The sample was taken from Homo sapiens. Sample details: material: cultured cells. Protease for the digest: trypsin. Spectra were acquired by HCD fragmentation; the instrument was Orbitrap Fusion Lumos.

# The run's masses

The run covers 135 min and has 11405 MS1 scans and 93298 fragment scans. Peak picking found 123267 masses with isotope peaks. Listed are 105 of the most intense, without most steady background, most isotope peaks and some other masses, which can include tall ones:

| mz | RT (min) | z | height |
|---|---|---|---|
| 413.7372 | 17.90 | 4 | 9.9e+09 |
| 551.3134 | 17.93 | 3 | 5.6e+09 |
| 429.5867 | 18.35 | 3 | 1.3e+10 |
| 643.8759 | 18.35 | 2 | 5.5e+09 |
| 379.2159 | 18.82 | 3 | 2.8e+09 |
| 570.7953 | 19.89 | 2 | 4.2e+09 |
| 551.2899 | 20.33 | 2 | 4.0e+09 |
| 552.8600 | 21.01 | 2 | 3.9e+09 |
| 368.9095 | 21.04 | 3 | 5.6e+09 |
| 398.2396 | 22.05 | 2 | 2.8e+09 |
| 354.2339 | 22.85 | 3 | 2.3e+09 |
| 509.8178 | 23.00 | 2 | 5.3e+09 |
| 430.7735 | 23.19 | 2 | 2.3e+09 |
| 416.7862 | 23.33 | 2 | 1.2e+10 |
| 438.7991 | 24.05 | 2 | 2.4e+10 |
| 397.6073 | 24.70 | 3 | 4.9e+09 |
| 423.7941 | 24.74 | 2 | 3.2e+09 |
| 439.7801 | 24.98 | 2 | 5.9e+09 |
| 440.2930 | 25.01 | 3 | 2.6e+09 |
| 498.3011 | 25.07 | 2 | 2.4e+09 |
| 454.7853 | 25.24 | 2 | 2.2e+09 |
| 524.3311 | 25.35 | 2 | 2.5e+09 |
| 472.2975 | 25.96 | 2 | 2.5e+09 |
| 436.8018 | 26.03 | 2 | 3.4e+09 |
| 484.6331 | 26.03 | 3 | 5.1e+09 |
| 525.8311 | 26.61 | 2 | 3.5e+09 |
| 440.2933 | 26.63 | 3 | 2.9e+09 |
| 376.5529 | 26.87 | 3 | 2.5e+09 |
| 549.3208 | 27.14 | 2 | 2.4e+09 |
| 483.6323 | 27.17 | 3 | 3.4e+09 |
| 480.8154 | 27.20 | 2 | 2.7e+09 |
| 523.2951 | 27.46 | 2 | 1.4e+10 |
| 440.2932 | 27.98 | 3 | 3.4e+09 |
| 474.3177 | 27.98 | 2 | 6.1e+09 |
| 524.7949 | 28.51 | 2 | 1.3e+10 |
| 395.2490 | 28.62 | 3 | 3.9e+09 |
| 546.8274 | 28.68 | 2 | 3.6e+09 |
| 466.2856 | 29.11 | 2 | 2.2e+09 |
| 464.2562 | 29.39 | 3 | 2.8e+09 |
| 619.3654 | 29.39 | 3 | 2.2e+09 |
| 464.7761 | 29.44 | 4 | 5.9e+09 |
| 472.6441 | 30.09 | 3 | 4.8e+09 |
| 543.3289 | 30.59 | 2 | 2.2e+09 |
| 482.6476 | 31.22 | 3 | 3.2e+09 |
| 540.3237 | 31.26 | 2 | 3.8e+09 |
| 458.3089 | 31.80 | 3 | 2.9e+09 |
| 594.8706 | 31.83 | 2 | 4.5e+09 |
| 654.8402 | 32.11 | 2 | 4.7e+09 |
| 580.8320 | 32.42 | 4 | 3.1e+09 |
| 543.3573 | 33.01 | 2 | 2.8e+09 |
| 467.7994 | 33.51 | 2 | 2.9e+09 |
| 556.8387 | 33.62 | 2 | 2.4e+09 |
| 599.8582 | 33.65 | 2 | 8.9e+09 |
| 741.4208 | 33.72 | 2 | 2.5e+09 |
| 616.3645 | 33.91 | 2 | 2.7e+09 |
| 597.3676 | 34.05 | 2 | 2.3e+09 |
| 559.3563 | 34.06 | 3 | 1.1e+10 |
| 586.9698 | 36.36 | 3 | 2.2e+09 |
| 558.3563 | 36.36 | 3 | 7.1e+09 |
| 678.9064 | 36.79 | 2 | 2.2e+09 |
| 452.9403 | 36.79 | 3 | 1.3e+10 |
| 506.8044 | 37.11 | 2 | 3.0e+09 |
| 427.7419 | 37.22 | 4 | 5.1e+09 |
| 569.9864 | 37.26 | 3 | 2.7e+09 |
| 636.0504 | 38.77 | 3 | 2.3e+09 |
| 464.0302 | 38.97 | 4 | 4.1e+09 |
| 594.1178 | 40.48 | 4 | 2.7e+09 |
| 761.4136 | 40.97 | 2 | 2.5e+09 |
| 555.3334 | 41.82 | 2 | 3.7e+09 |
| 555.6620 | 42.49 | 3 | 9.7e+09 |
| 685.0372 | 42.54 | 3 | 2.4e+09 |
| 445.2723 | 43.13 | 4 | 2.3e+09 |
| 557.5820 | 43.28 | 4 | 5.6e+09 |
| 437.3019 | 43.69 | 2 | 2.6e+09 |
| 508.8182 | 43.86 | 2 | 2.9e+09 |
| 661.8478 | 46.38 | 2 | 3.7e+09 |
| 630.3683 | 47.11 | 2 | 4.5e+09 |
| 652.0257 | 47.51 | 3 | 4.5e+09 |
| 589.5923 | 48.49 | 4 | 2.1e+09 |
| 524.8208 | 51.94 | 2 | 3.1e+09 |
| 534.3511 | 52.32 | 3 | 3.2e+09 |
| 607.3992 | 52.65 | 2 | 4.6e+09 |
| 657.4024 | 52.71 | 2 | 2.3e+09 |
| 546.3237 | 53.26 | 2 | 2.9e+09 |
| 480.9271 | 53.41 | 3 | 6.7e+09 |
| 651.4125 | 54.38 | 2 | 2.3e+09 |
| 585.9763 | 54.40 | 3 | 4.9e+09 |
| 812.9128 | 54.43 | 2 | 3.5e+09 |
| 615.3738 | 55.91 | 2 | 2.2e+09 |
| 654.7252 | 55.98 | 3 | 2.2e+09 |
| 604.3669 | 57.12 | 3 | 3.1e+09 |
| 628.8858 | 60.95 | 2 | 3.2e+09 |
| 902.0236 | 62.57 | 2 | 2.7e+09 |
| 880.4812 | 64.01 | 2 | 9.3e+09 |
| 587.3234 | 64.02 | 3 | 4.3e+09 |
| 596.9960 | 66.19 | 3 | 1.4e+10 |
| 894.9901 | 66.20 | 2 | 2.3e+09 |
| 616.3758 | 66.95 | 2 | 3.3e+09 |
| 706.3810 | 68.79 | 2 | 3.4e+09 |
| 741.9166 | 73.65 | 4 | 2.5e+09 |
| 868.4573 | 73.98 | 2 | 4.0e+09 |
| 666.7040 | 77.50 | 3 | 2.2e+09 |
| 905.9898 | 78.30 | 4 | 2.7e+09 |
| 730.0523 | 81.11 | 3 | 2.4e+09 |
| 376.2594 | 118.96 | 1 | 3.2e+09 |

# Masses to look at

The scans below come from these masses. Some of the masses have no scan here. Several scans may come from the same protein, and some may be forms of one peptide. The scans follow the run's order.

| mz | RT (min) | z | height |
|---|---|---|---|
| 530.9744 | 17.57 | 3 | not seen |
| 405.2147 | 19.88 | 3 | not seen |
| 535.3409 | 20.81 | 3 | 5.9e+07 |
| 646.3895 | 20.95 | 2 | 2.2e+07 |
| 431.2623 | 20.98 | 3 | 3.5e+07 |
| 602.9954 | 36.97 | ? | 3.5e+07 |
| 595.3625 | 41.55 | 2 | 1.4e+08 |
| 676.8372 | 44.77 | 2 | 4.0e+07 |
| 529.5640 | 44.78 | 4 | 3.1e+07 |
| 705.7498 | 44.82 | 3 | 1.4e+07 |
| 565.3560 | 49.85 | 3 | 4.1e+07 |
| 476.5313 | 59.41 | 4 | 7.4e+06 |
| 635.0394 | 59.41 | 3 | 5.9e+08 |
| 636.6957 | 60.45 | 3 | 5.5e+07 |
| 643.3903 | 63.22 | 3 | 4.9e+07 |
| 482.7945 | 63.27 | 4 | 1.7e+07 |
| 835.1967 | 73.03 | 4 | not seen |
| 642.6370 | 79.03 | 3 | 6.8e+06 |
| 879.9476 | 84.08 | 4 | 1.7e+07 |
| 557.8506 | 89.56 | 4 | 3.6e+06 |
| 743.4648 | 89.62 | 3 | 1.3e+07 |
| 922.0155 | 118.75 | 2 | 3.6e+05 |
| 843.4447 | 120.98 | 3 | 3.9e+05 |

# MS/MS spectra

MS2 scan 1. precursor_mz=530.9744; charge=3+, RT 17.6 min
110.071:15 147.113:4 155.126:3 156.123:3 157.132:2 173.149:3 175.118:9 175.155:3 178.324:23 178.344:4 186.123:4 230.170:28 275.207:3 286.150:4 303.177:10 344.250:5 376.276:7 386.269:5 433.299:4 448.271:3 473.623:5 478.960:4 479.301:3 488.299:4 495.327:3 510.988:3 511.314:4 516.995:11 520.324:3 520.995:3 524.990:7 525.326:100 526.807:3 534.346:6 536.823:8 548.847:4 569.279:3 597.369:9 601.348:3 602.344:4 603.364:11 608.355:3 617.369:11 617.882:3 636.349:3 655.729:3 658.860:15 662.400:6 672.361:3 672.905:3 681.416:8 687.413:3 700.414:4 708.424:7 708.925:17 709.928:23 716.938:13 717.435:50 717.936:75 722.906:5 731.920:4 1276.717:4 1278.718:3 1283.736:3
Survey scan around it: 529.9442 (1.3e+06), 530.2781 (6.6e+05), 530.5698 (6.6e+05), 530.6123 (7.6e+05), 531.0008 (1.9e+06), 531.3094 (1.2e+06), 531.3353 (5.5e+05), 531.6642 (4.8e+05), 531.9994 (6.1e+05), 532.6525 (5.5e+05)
Marked peaks: nothing assigned
Shortlist: unassigned

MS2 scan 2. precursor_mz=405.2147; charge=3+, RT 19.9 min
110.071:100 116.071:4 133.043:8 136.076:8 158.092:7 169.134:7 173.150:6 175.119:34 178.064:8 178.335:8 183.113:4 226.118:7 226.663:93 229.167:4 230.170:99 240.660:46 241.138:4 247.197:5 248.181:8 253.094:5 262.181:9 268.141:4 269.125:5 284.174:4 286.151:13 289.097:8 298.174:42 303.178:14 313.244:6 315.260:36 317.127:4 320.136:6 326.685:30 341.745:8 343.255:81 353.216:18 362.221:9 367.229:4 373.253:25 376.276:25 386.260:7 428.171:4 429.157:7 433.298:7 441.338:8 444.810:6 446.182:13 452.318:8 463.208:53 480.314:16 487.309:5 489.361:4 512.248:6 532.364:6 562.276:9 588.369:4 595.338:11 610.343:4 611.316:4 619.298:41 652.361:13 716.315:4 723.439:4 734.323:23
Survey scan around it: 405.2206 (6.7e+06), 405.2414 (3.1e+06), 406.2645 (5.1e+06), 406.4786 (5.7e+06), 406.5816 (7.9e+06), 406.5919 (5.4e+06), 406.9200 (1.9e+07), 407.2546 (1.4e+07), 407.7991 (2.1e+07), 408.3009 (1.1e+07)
Marked peaks:
m/z 110.07: H immonium
m/z 230.17: intact tag
m/z 343.26: b1
m/z 463.21: y3
m/z 240.66: b2 2+
m/z 298.17: b3 2+
m/z 619.30: y5
m/z 315.26: a1
m/z 175.12: y1
m/z 326.69: b4 2+
m/z 734.32: y6
m/z 480.31: b2
m/z 303.18: y2
m/z 286.15: y2-NH3
m/z 446.18: y3-NH3
m/z 652.36: b4
m/z 595.34: b3
m/z 562.28: y4
m/z 133.04: C(cam) immonium
m/z 452.32: a2
m/z 289.10: int. C(+57.02)Q
m/z 158.09: y1-NH3
m/z 253.09: int. HD
m/z 716.32: y6-H2O
m/z 317.13: int. GVC(+57.02)
Shortlist:
#1 (+229.16)-LHDGVC(+57.02)QR, probability 0.99
From: Uncharacterized protein C9orf85 (C9orf85, Q96MD7)

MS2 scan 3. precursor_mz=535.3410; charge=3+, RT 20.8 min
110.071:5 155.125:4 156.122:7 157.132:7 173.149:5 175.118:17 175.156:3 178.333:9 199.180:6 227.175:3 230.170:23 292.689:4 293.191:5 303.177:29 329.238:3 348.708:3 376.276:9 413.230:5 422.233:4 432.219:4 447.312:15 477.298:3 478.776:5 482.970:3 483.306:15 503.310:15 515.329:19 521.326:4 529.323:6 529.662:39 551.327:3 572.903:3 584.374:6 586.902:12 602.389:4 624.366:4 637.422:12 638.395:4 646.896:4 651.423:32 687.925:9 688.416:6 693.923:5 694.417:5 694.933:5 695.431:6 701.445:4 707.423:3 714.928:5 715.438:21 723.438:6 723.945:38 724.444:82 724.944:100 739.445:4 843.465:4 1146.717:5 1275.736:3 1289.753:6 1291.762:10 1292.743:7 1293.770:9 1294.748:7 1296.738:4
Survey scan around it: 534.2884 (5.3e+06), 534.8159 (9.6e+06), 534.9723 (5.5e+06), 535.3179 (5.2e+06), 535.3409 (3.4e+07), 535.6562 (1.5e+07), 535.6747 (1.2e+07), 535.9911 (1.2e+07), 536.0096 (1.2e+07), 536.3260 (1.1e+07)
Marked peaks:
m/z 529.66: parent-NH3 3+
m/z 651.42: b5 2+
m/z 303.18: y2
m/z 230.17: intact tag
m/z 175.12: y1
m/z 586.90: b4 2+
m/z 638.40: y6 2+
m/z 432.22: y3
m/z 329.24: b1
Shortlist:
#1 (+229.16)-VK(+229.16)K(+229.16)EEQR, probability 0.45
#2 other, probability 0.55
From: Transforming acidic coiled-coil-containing protein 2 (TACC2, O95359), if the peptide is right

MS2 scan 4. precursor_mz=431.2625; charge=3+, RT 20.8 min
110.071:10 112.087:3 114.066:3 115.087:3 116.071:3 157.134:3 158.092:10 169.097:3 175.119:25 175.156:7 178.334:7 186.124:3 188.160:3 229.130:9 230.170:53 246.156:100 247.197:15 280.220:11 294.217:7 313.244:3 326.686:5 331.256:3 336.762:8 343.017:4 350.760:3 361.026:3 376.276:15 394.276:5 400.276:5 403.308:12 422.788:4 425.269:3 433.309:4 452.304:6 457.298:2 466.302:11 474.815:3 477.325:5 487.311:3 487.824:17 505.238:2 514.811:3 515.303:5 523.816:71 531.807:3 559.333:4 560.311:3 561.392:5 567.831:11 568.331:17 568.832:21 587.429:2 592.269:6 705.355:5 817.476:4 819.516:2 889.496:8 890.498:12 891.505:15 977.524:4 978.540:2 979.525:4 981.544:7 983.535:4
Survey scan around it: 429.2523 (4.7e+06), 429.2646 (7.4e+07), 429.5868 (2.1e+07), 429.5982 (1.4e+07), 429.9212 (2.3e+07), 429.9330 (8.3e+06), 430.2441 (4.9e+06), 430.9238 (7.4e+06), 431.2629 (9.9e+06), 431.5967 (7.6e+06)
Marked peaks:
m/z 246.16: y2
m/z 523.82: b6 2+
m/z 230.17: intact tag
m/z 175.12: y1
m/z 466.30: b5 2+
m/z 158.09: y1-NH3
m/z 229.13: y2-NH3
m/z 294.22: b1 2+
m/z 592.27: y6
m/z 515.30: b6-NH3 2+
m/z 705.36: y7
m/z 394.28: b3 2+
m/z 559.33: b7 2+
m/z 422.79: b4 2+
m/z 514.81: b6-H2O 2+
m/z 350.76: b2 2+
m/z 112.09: R-NH3 immonium
m/z 587.43: b1
m/z 505.24: y5
m/z 457.30: b5-H2O 2+
Shortlist:
#1 (+229.16)-K(+229.16)ISGSDAR, probability 0.99
From: Ribosomal protein S6 kinase alpha-3 (RPS6KA3, P51812)

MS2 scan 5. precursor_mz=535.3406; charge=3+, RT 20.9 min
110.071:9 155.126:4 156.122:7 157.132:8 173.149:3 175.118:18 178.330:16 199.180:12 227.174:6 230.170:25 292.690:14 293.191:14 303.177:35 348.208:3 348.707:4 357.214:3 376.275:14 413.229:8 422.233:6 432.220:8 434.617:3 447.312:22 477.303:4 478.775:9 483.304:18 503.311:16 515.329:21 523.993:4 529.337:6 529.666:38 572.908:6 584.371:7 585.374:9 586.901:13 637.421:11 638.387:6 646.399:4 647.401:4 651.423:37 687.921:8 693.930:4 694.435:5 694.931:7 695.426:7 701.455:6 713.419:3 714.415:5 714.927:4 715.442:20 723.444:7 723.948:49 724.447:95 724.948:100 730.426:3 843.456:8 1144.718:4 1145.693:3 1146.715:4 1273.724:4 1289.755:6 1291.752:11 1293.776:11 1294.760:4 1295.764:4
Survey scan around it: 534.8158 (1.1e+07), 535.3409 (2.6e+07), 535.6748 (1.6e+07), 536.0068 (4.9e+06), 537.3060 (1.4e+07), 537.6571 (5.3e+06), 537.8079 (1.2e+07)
Marked peaks:
m/z 529.67: parent-NH3 3+
m/z 651.42: b5 2+
m/z 303.18: y2
m/z 230.17: intact tag
m/z 715.44: b6 2+
m/z 175.12: y1
m/z 586.90: b4 2+
m/z 432.22: y3
m/z 529.34: parent-H2O 3+
m/z 638.39: y6 2+
Shortlist:
#1 (+229.16)-VK(+229.16)K(+229.16)EEQR, probability 0.45
#2 other, probability 0.55
From: Transforming acidic coiled-coil-containing protein 2 (TACC2, O95359), if the peptide is right

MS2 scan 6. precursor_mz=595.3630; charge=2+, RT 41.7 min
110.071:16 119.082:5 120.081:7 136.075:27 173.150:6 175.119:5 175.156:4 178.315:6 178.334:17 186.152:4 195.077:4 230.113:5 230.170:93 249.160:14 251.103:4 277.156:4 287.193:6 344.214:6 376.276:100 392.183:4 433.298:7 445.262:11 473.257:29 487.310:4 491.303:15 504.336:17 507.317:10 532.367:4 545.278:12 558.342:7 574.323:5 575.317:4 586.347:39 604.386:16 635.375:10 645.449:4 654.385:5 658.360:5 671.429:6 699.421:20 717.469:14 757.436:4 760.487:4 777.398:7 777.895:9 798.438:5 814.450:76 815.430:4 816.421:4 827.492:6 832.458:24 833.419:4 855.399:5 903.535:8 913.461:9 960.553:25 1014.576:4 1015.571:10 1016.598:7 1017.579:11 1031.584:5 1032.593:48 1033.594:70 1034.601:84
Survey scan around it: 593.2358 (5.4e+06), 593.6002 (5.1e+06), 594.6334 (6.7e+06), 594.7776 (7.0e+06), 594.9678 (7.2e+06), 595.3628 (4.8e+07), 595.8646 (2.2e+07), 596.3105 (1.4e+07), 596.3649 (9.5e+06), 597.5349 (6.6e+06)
Marked peaks:
m/z 376.28: y1
m/z 230.17: intact tag
m/z 814.45: b6
m/z 586.35: b4
m/z 473.26: b3
m/z 699.42: b5
m/z 604.39: y3
m/z 491.30: y2
m/z 717.47: y4
m/z 445.26: a3
m/z 903.54: y6
m/z 558.34: a4
m/z 287.19: b1
m/z 344.21: b2
m/z 671.43: a5
Shortlist:
#1 (+229.16)-GGELLDK(+229.16), probability 0.99
From: Ribosomal protein S6 kinase alpha-3 (RPS6KA3, P51812) (or a close relative)

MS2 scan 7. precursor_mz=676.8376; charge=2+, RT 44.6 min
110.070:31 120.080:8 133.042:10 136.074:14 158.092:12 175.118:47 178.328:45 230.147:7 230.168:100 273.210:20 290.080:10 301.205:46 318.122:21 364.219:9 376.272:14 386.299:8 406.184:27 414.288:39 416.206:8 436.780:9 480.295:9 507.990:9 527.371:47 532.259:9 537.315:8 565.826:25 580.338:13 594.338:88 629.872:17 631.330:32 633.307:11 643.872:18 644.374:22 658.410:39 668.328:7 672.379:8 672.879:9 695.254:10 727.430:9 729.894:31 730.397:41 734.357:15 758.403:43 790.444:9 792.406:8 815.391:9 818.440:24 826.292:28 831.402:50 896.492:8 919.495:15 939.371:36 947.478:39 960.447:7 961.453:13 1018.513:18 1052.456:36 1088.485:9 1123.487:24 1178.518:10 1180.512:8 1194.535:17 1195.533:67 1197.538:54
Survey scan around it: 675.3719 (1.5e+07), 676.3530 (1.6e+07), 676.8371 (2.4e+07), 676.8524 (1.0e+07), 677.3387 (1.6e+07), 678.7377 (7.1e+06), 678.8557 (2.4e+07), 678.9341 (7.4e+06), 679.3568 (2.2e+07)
Marked peaks:
m/z 230.17: intact tag
m/z 527.37: b3
m/z 175.12: y1
m/z 301.21: b1
m/z 414.29: b2
m/z 658.41: b4
m/z 947.48: b6
m/z 1052.46: y8
m/z 939.37: y7
m/z 826.29: y6
m/z 406.18: y3
m/z 818.44: b5
m/z 318.12: y2-NH3
m/z 273.21: a1
m/z 1018.51: b7
m/z 158.09: y1-NH3
m/z 133.04: C(cam) immonium
m/z 695.25: y5
m/z 790.44: a5
Shortlist:
#1 (+229.16)-ALLMC(+57.02)EAC(+57.02)R, probability 0.99
From: Replication factor C subunit 3 (RFC3, P40938)

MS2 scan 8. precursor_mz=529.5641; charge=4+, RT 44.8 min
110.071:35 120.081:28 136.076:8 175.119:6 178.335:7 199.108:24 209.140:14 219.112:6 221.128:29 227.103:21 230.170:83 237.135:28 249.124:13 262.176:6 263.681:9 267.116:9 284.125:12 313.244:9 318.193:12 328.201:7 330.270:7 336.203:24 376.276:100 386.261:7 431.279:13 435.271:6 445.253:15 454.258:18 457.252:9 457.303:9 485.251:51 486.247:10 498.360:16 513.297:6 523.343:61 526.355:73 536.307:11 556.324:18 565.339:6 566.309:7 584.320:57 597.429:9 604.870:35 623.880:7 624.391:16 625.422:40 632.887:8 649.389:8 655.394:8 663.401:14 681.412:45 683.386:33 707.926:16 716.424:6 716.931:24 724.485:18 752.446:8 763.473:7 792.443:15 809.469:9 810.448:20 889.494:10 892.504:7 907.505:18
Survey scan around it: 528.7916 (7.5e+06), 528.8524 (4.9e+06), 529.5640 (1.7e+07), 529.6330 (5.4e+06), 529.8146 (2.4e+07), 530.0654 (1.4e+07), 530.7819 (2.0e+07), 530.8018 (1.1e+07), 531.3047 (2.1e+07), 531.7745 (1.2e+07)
Marked peaks:
m/z 376.28: y1
m/z 230.17: intact tag
m/z 526.36: int. PAK(+229.16)
m/z 523.34: y2
m/z 584.32: b5
m/z 485.25: b4
m/z 681.41: y4
m/z 625.42: int. VPAK(+229.16)
m/z 110.07: H immonium
m/z 604.87: b9 2+
m/z 683.39: b6
m/z 221.13: a2
m/z 120.08: F immonium
m/z 237.14: int. VH
m/z 716.93: y9 2+
m/z 336.20: int. VHV
m/z 199.11: int. PE-CO
m/z 227.10: int. PE
m/z 810.45: y5
m/z 907.51: y6
m/z 556.32: a5
m/z 454.26: y6 2+
m/z 624.39: y3
m/z 707.93: y9-H2O 2+
m/z 445.25: y6-H2O 2+
m/z 792.44: y5-H2O
m/z 209.14: int. VH-CO
m/z 663.40: y4-H2O
m/z 249.12: b2
m/z 284.13: int. PEG
m/z 889.49: y6-H2O
m/z 457.25: a4
m/z 809.47: int. PAK(+229.16)PEG
m/z 632.89: y7 2+
m/z 655.39: a6
m/z 752.45: int. PAK(+229.16)PE
m/z 623.88: y7-H2O 2+
m/z 566.31: b5-H2O
m/z 262.18: y2 2+
m/z 435.27: int. VHVV
Shortlist:
#1 TFVHVVPAK(+229.16)PEGTFK(+229.16), probability 0.99
From: Large ribosomal subunit protein bL27m (MRPL27, Q9P0M9)

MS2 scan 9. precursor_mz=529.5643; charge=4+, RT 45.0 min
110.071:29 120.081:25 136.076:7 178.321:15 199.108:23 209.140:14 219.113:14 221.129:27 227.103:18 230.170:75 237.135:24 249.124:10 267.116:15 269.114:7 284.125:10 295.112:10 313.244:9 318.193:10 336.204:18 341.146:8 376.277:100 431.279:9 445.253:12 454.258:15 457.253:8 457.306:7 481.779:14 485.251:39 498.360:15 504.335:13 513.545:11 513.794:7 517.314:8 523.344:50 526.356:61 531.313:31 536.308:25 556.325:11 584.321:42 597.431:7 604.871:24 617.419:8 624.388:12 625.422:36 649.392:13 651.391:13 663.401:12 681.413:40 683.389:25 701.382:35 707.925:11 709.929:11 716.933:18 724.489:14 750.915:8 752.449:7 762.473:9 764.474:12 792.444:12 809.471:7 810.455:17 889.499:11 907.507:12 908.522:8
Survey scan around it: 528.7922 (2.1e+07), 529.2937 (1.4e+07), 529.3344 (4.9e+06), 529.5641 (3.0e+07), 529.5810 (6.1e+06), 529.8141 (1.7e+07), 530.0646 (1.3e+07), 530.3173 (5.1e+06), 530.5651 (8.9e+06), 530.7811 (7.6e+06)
Same precursor as scan 8 and at about the same time. The peaks in common include scan 8's y1, y2, y3, y4, y5, y6, y6 2+ and y9 2+.
Marked peaks:
m/z 376.28: y1
m/z 230.17: intact tag
m/z 526.36: int. PAK(+229.16)
m/z 523.34: y2
m/z 584.32: b5
m/z 681.41: y4
m/z 485.25: b4
m/z 625.42: int. VPAK(+229.16)
m/z 110.07: H immonium
m/z 221.13: a2
m/z 120.08: F immonium
m/z 683.39: b6
m/z 604.87: b9 2+
m/z 237.14: int. VH
m/z 199.11: int. PE-CO
m/z 227.10: int. PE
m/z 336.20: int. VHV
m/z 716.93: y9 2+
m/z 810.46: y5
m/z 454.26: y6 2+
m/z 209.14: int. VH-CO
m/z 907.51: y6
m/z 445.25: y6-H2O 2+
m/z 624.39: y3
m/z 792.44: y5-H2O
m/z 663.40: y4-H2O
m/z 556.33: a5
m/z 707.93: y9-H2O 2+
m/z 889.50: y6-H2O
m/z 284.13: int. PEG
m/z 249.12: b2
m/z 457.25: a4
m/z 752.45: int. PAK(+229.16)PE
m/z 809.47: int. PAK(+229.16)PEG
Shortlist:
#1 TFVHVVPAK(+229.16)PEGTFK(+229.16), probability 0.99
From: Large ribosomal subunit protein bL27m (MRPL27, Q9P0M9)

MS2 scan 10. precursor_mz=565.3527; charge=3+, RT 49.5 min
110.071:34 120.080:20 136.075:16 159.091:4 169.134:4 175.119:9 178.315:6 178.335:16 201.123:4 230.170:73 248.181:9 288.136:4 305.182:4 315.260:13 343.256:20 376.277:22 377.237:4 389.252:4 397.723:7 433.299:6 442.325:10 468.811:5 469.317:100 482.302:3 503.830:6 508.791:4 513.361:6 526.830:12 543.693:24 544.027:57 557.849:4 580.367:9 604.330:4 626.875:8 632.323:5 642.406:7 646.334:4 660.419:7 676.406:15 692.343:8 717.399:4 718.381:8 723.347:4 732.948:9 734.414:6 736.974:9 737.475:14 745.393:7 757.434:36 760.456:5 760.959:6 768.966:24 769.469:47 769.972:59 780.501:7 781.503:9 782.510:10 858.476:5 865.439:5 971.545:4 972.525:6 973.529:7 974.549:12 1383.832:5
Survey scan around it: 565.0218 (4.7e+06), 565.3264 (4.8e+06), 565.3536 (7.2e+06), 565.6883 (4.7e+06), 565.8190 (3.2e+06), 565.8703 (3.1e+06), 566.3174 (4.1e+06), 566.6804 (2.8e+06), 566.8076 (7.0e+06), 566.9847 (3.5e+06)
Marked peaks:
m/z 469.32: y4 2+
m/z 230.17: intact tag
m/z 757.43: b5
m/z 376.28: y1
m/z 120.08: F immonium
m/z 343.26: b1
m/z 676.41: y8 2+
m/z 315.26: a1
m/z 526.83: y5 2+
m/z 442.33: b2
m/z 580.37: y3
m/z 626.88: y7 2+
m/z 642.41: b4
m/z 513.36: b3
m/z 433.30: y2
m/z 557.85: b6 2+
Shortlist:
#1 (+229.16)-LVAEN(+0.98)K(+229.16)FGK(+229.16), probability 0.99
From: Hydroxyacyl-coenzyme A dehydrogenase, mitochondrial (HADH, Q16836)

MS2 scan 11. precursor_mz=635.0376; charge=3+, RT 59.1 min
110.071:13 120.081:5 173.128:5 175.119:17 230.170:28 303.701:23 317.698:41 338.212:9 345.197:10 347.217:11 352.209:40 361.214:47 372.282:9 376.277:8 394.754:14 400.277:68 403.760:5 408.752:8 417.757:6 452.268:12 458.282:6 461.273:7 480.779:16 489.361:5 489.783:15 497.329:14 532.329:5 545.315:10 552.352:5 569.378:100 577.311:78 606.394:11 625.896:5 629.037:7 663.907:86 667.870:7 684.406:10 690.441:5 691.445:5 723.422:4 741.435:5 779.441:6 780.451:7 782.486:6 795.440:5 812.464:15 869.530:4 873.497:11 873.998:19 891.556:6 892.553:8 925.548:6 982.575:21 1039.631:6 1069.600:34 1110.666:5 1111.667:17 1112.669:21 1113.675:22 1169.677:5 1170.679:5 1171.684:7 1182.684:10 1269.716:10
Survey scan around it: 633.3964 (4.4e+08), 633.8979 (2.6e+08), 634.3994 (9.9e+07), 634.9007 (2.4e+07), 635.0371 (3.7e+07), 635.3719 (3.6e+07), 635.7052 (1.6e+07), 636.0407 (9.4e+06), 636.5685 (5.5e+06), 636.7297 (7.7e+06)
Marked peaks:
m/z 569.38: y5
m/z 400.28: b2
m/z 361.21: b5 2+
m/z 317.70: b4 2+
m/z 352.21: b5-H2O 2+
m/z 1069.60: y10
m/z 230.17: intact tag
m/z 982.58: y9
m/z 175.12: y1
m/z 480.78: b8-H2O 2+
m/z 812.46: y7
m/z 489.78: b8 2+
m/z 497.33: b3
m/z 110.07: H immonium
m/z 452.27: b7-H2O 2+
m/z 1269.72: y12
m/z 684.41: y6
m/z 1182.68: y11
m/z 372.28: a2
m/z 408.75: b6-H2O 2+
m/z 667.87: b11 2+
m/z 461.27: b7 2+
m/z 629.04: parent-H2O 3+
m/z 417.76: b6 2+
m/z 925.55: y8
m/z 552.35: y5-NH3
m/z 795.44: y7-NH3
Shortlist:
#1 (+229.16)-GIPHSLSGLQDPIIAR, probability 0.99
From: Kinase D-interacting substrate of 220 kDa (KIDINS220, Q9ULH0)

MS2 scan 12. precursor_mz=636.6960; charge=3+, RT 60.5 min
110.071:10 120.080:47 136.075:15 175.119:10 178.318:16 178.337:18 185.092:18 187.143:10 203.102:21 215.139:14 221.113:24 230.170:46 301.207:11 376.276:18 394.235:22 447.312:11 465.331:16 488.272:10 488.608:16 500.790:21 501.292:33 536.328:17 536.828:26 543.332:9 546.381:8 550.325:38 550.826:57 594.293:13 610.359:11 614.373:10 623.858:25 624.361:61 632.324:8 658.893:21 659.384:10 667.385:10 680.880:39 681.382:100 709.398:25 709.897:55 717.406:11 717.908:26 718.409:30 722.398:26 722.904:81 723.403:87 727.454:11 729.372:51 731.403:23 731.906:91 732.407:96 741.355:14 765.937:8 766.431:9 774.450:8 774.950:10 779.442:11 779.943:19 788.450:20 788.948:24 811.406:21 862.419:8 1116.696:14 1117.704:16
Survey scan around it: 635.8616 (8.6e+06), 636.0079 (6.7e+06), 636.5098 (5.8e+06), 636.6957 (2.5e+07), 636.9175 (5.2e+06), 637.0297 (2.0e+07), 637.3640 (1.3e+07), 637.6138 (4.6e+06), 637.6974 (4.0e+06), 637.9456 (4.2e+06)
Marked peaks: nothing assigned
Shortlist: no confident match

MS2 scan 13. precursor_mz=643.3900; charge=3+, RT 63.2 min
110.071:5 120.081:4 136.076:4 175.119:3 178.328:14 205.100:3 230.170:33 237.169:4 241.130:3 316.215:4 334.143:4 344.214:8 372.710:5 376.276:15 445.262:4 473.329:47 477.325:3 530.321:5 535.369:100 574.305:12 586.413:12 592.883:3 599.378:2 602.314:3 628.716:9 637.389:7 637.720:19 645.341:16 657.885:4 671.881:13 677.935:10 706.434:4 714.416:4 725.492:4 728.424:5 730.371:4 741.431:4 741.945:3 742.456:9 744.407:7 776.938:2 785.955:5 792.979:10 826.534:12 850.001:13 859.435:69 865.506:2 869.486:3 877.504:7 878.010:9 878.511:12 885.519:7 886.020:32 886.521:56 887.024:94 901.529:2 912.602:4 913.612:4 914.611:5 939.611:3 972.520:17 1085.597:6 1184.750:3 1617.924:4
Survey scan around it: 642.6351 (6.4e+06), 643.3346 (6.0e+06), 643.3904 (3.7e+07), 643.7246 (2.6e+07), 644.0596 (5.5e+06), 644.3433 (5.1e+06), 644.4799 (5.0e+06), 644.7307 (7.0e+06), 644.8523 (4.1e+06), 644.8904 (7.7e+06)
Marked peaks:
m/z 535.37: y7 2+
m/z 859.44: b6
m/z 473.33: y2
m/z 230.17: intact tag
m/z 637.72: parent-NH3 3+
m/z 972.52: b7
m/z 645.34: b4
m/z 376.28: y1
m/z 671.88: b10 2+
m/z 574.31: b3
m/z 586.41: y3
m/z 826.53: y5-NH3
m/z 792.98: y12 2+
m/z 677.94: y10 2+
m/z 742.46: y11 2+
m/z 344.21: b1
m/z 744.41: b5
m/z 637.39: parent-H2O 3+
m/z 1085.60: b8
m/z 728.42: b11 2+
m/z 725.49: y4-NH3
m/z 445.26: b2
m/z 237.17: y2 2+
m/z 316.22: a1
m/z 1184.75: y8
m/z 939.61: y6-NH3
m/z 592.88: y8 2+
Shortlist:
#1 (+229.16)-NTEAVDLITRLPK(+229.16), probability 0.99
From: Large ribosomal subunit protein bL27m (MRPL27, Q9P0M9)
Probably co-isolated: (+229.16)-AWDQEAEGAGPELGLR, charge 3, m/z 643.33; its peaks: y1 175.12, b3 602.31, b4 730.37, y7 741.43, y9 869.49

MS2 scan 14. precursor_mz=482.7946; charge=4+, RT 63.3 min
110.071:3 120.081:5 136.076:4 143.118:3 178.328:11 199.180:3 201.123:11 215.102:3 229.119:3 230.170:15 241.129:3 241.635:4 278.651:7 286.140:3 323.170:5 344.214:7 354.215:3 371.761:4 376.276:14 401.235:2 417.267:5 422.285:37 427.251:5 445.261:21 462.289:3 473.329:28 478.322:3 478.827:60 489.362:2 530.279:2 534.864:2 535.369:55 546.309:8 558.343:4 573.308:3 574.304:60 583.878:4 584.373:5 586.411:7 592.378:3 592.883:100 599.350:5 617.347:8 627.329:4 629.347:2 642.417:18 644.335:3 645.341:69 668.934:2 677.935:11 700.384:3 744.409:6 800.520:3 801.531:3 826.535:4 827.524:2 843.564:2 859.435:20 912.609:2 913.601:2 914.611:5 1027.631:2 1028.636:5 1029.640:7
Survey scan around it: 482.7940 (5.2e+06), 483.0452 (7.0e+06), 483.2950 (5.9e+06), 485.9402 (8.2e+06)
The same neutral mass as scan 13, at another charge and at about the same time. The peaks in common include scan 13's b5, b6, y1, y2, y3, y7 2+, y8 2+ and y10 2+.
Marked peaks:
m/z 592.88: y8 2+
m/z 645.34: b4
m/z 478.83: y6 2+
m/z 574.30: b3
m/z 535.37: y7 2+
m/z 422.29: y5 2+
m/z 473.33: y2
m/z 445.26: b2
m/z 859.44: b6
m/z 642.42: y9 2+
m/z 230.17: intact tag
m/z 376.28: y1
m/z 677.94: y10 2+
m/z 201.12: int. DL-CO
m/z 617.35: a4
m/z 546.31: a3
m/z 344.21: b1
m/z 586.41: y3
m/z 744.41: b5
m/z 427.25: b2-H2O
m/z 417.27: a2
m/z 584.37: y8-NH3 2+
m/z 627.33: b4-H2O
m/z 826.54: y5-NH3
m/z 371.76: y4 2+
m/z 583.88: y8-H2O 2+
m/z 215.10: int. VD
m/z 229.12: int. DL
m/z 286.14: int. AVD
m/z 668.93: y10-H2O 2+
m/z 843.56: y5
Shortlist:
#1 (+229.16)-NTEAVDLITRLPK(+229.16), probability 0.99
From: Large ribosomal subunit protein bL27m (MRPL27, Q9P0M9)

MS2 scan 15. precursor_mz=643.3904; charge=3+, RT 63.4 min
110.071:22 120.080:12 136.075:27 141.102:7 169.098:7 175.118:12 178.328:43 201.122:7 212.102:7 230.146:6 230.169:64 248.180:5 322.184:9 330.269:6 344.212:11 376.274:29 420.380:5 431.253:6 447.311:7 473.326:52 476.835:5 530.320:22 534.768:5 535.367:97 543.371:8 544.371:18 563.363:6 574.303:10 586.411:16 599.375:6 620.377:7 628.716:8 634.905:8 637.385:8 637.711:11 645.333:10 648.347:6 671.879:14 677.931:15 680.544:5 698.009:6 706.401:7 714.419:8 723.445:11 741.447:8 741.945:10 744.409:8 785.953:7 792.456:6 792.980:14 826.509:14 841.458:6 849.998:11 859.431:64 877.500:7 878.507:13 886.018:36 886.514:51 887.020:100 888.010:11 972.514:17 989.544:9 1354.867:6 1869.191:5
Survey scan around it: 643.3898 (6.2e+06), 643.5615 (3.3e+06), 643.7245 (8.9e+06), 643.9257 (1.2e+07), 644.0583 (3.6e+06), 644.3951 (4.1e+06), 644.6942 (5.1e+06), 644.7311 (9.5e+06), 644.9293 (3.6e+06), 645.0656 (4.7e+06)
The same neutral mass as scan 14, in a different charge state and at about the same time. The peaks in common include that scan's b4, b5, b6, y1, y2, y3, y7 2+ and y10 2+.
Marked peaks:
m/z 535.37: y7 2+
m/z 859.43: b6
m/z 230.17: intact tag
m/z 473.33: y2
m/z 376.27: y1
m/z 972.51: b7
m/z 586.41: y3
m/z 677.93: y10 2+
m/z 671.88: b10 2+
m/z 792.98: y12 2+
m/z 637.71: parent-NH3 3+
m/z 344.21: b1
m/z 574.30: b3
m/z 645.33: b4
m/z 637.39: parent-H2O 3+
m/z 744.41: b5
m/z 1354.87: y10
Shortlist:
#1 (+229.16)-NTEAVDLITRLPK(+229.16), probability 0.99
From: Large ribosomal subunit protein bL27m (MRPL27, Q9P0M9)

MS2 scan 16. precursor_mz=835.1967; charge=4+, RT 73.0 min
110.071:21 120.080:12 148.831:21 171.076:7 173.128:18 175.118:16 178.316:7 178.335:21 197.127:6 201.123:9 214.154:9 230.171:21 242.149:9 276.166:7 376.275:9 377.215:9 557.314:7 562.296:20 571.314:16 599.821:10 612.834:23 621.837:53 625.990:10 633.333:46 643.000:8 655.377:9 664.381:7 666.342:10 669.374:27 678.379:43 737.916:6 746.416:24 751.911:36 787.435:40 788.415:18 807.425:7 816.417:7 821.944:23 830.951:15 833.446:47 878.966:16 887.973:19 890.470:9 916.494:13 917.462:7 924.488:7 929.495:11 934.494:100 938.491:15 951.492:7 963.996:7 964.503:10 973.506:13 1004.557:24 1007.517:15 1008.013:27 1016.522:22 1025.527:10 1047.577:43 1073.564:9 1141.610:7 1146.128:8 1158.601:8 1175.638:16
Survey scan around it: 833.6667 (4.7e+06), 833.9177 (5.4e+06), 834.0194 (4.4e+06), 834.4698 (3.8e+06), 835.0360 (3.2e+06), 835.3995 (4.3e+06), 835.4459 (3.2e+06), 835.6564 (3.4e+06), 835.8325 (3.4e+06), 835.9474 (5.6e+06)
Marked peaks:
m/z 934.49: y9
m/z 621.84: b9 2+
m/z 833.45: y8
m/z 633.33: y6
m/z 678.38: b10 2+
m/z 1047.58: y10
m/z 787.44: b12 2+
m/z 751.91: b11 2+
m/z 669.37: b10-H2O 2+
m/z 746.42: y7
m/z 1004.56: b7
m/z 821.94: b13-H2O 2+
m/z 612.83: b9-H2O 2+
m/z 1016.52: b17-H2O 2+
m/z 110.07: H immonium
m/z 230.17: intact tag
m/z 562.30: y5
m/z 887.97: b14 2+
m/z 175.12: y1
m/z 1175.64: y11
m/z 571.31: b8 2+
m/z 878.97: b14-H2O 2+
m/z 830.95: b13 2+
m/z 938.49: b15 2+
m/z 916.49: y9-H2O
m/z 973.51: b16-NH3 2+
m/z 120.08: F immonium
m/z 929.50: b15-H2O 2+
m/z 1025.53: b17 2+
m/z 625.99: b15 3+
m/z 214.15: int. LQ-CO
m/z 242.15: int. LQ
m/z 377.22: y3
m/z 201.12: a2
m/z 1073.56: b18-NH3 2+
m/z 1158.60: y11-NH3
m/z 1141.61: b8
m/z 917.46: y9-NH3
m/z 276.17: y2
m/z 816.42: y8-NH3
Shortlist:
#1 LDK(+229.16)FAAEHTIFASNTSSLQITSIANATTR, probability 0.99
From: Hydroxyacyl-coenzyme A dehydrogenase, mitochondrial (HADH, Q16836)

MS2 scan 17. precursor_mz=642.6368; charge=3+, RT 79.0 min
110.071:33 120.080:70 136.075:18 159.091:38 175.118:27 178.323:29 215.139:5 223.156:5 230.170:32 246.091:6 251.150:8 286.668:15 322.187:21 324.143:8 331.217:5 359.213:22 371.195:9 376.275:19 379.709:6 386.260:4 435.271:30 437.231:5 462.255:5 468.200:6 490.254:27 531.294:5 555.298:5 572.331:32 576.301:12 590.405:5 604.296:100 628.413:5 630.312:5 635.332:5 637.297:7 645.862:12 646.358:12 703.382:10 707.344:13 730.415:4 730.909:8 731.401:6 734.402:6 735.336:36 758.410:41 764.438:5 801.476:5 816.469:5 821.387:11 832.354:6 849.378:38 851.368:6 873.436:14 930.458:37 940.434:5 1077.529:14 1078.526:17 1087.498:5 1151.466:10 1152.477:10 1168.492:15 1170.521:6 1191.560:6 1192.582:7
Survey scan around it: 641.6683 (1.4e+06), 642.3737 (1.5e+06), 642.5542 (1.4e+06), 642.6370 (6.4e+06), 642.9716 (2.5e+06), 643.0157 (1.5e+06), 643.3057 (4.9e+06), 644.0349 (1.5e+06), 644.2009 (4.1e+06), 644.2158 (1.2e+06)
Marked peaks:
m/z 604.30: b3
m/z 120.08: F immonium
m/z 758.41: y5
m/z 159.09: W immonium
m/z 849.38: b5
m/z 930.46: y7
m/z 735.34: b4
m/z 110.07: H immonium
m/z 572.33: y4
m/z 230.17: intact tag
m/z 435.27: y3
m/z 490.25: b2
m/z 175.12: y1
m/z 359.21: b1
m/z 322.19: y2
m/z 1078.53: y8 M+1
m/z 1168.49: b8
m/z 286.67: y4 2+
m/z 873.44: y6
m/z 1077.53: y8
m/z 707.34: a4
m/z 576.30: a3
m/z 821.39: a5
m/z 1152.48: b8-NH3 M+1
m/z 1151.47: b8-NH3
m/z 371.20: y5-NH3 2+
m/z 251.15: int. HL
m/z 324.14: int. WH
m/z 1191.56: y9
m/z 246.09: int. MN
m/z 379.71: y5 2+
m/z 832.35: b5-NH3
m/z 331.22: a1
m/z 437.23: int. WHL
m/z 555.30: y4-NH3
m/z 223.16: int. HL-CO
m/z 462.26: a2
Shortlist:
#1 (+229.16)-EMNMNFGDWHLFR, probability 0.99
From: Kinase D-interacting substrate of 220 kDa (KIDINS220, Q9ULH0)

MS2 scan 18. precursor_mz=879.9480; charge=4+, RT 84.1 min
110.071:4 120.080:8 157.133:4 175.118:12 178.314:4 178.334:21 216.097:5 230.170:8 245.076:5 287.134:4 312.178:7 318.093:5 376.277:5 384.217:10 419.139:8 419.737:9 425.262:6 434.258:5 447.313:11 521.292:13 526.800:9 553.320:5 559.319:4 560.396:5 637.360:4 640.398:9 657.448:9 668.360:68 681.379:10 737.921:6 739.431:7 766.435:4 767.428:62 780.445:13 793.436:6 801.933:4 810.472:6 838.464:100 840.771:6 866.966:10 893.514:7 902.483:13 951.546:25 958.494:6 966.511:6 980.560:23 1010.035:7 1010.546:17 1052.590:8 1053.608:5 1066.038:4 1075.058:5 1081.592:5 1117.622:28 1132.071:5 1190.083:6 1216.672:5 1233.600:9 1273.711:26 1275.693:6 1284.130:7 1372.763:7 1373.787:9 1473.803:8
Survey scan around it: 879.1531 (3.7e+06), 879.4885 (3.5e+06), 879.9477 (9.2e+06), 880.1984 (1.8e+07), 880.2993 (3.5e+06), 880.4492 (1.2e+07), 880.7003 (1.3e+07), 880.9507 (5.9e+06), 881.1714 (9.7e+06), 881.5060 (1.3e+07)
Marked peaks:
m/z 838.46: b6
m/z 668.36: b4
m/z 767.43: b5
m/z 1117.62: y9
m/z 1273.71: y11
m/z 951.55: b7
m/z 980.56: y8
m/z 902.48: y16 2+
m/z 521.29: b3
m/z 780.45: y6
m/z 175.12: y1
m/z 681.38: y5
m/z 866.97: y15 2+
m/z 230.17: intact tag
m/z 120.08: F immonium
m/z 1052.59: b8
m/z 419.14: int. TSDD
m/z 1010.04: y18 2+
m/z 739.43: a5
m/z 312.18: y2
m/z 1372.76: y12
m/z 966.51: y17 2+
m/z 425.26: y3
m/z 810.47: a6
m/z 245.08: int. DE
m/z 216.10: int. SQ
m/z 553.32: y4
m/z 1132.07: y20 2+
m/z 318.09: int. SDD
m/z 1216.67: y10
m/z 434.26: b2
m/z 110.07: H immonium
m/z 559.32: y9 2+
m/z 1066.04: y19-NH3 2+
m/z 287.13: int. SQA
m/z 637.36: y11 2+
Shortlist:
#1 (+229.16)-GFSFVAITSDDESQAMQTVGVHSIVQQLHR, probability 0.99
From: Ribosomal protein S6 kinase alpha-3 (RPS6KA3, P51812)

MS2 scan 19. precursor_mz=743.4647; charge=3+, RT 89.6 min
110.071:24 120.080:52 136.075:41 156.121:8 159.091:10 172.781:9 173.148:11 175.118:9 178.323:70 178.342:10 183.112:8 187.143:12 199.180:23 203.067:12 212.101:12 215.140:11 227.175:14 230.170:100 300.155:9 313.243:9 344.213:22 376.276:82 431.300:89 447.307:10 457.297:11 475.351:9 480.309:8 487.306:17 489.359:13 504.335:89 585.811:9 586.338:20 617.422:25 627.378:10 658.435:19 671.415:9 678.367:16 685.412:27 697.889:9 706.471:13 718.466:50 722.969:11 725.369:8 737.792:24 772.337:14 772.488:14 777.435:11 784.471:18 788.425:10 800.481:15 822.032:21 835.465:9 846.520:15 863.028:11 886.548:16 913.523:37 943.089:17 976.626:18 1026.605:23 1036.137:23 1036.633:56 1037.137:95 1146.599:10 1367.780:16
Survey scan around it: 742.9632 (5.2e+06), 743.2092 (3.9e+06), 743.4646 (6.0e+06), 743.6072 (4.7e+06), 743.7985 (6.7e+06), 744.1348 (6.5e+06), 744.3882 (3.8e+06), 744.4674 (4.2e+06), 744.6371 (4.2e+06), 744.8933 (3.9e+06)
Marked peaks:
m/z 230.17: intact tag
m/z 504.34: y3
m/z 431.30: y4 2+
m/z 376.28: y1
m/z 913.52: b6
m/z 685.41: b4
m/z 737.79: parent-NH3 3+
m/z 1026.61: b7
m/z 199.18: int. LL-CO
m/z 344.21: b1
m/z 822.03: y11 2+
m/z 586.34: b3
m/z 658.44: y8 2+
m/z 976.63: y5
m/z 784.47: b5
m/z 943.09: y13 2+
m/z 487.31: y3-NH3
m/z 886.55: y12 2+
m/z 1367.78: b10
m/z 772.49: y10 2+
m/z 227.18: int. LL
m/z 863.03: b11 2+
m/z 722.97: y9 2+
m/z 457.30: b2
m/z 447.31: y2
m/z 480.31: y5-NH3 2+
Shortlist:
#1 (+229.16)-NIEVVELLLDK(+229.16)GAK(+229.16), probability 0.99
From: Kinase D-interacting substrate of 220 kDa (KIDINS220, Q9ULH0)

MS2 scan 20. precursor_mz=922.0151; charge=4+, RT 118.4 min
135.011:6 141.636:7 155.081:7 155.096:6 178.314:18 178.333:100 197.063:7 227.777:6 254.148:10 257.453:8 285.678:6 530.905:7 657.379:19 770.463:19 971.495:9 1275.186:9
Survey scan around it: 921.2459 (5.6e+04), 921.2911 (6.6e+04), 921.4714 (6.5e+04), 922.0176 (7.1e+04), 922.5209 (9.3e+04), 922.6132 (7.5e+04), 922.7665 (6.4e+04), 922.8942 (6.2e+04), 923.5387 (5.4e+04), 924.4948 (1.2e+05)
Marked peaks: nothing assigned
Shortlist: no reliable match

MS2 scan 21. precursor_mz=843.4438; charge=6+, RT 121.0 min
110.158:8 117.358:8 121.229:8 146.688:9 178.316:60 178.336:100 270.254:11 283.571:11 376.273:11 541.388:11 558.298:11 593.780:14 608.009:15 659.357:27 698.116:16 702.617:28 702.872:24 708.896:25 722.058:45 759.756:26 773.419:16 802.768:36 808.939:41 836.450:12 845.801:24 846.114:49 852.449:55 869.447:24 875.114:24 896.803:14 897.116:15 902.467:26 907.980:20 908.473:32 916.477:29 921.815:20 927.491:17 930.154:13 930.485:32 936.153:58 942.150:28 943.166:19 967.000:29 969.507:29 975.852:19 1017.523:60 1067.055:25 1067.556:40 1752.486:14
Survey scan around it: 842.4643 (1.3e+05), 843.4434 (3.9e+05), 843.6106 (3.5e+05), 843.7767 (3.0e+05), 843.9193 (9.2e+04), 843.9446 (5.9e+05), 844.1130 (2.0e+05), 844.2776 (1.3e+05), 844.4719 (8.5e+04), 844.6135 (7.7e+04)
Marked peaks: nothing assigned
Shortlist: no peptide assigned

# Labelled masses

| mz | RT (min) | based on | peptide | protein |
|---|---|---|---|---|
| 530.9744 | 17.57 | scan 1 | no label | - |
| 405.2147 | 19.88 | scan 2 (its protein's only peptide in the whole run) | (+229.16)-LHDGVC(+57.02)QR | C9orf85 (rests on one peptide) |
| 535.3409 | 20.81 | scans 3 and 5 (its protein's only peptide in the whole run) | (+229.16)-VK(+229.16)K(+229.16)EEQR (only a guess) | TACC2, if the peptide is right (rests on one peptide) |
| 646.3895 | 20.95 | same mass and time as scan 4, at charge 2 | (+229.16)-K(+229.16)ISGSDAR | RPS6KA3 |
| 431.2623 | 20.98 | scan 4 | (+229.16)-K(+229.16)ISGSDAR | RPS6KA3 |
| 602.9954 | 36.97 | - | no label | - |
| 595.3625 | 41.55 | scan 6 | (+229.16)-GGELLDK(+229.16) | RPS6KA3 (or a close relative) |
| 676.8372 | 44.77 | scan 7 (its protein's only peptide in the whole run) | (+229.16)-ALLMC(+57.02)EAC(+57.02)R | RFC3 (rests on one peptide) |
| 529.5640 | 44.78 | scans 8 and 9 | TFVHVVPAK(+229.16)PEGTFK(+229.16) | MRPL27 |
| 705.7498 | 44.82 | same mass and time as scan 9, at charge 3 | TFVHVVPAK(+229.16)PEGTFK(+229.16) | MRPL27 |
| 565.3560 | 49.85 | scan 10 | (+229.16)-LVAEN(+0.98)K(+229.16)FGK(+229.16) | HADH |
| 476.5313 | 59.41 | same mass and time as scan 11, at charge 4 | (+229.16)-GIPHSLSGLQDPIIAR | KIDINS220 |
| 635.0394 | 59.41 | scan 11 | (+229.16)-GIPHSLSGLQDPIIAR | KIDINS220 |
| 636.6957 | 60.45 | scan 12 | no label | - |
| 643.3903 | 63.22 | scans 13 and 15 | (+229.16)-NTEAVDLITRLPK(+229.16) | MRPL27 |
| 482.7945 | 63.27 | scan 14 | (+229.16)-NTEAVDLITRLPK(+229.16) | MRPL27 |
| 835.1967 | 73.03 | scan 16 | LDK(+229.16)FAAEHTIFASNTSSLQITSIANATTR | HADH |
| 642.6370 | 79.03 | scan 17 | (+229.16)-EMNMNFGDWHLFR | KIDINS220 |
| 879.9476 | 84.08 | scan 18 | (+229.16)-GFSFVAITSDDESQAMQTVGVHSIVQQLHR | RPS6KA3 |
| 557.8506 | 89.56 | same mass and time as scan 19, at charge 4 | (+229.16)-NIEVVELLLDK(+229.16)GAK(+229.16) | KIDINS220 |
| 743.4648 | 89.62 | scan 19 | (+229.16)-NIEVVELLLDK(+229.16)GAK(+229.16) | KIDINS220 |
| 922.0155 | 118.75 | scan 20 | no label | - |
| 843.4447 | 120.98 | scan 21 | no label | - |

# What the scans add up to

- Scans 4, 6 and 18: 3 peptides of Ribosomal protein S6 kinase alpha-3 (RPS6KA3, P51812). These scans cover residues 87-94, 384-413 and 498-504 of its 740 residues. 1 of the peptides could also come from a close relative.
- Scans 8, 9, 13, 14 and 15: 2 peptides of Large ribosomal subunit protein bL27m (MRPL27, Q9P0M9). These scans cover residues 110-122 and 129-143 of its 148 residues.
- Scans 10 and 16: 2 peptides of Hydroxyacyl-coenzyme A dehydrogenase, mitochondrial (HADH, Q16836). These scans cover residues 134-162 and 296-304 of its 314 residues.
- Scans 11, 17 and 19: 3 peptides of Kinase D-interacting substrate of 220 kDa (KIDINS220, Q9ULH0). These scans cover residues 347-360, 1258-1270 and 1627-1642 of its 1771 residues.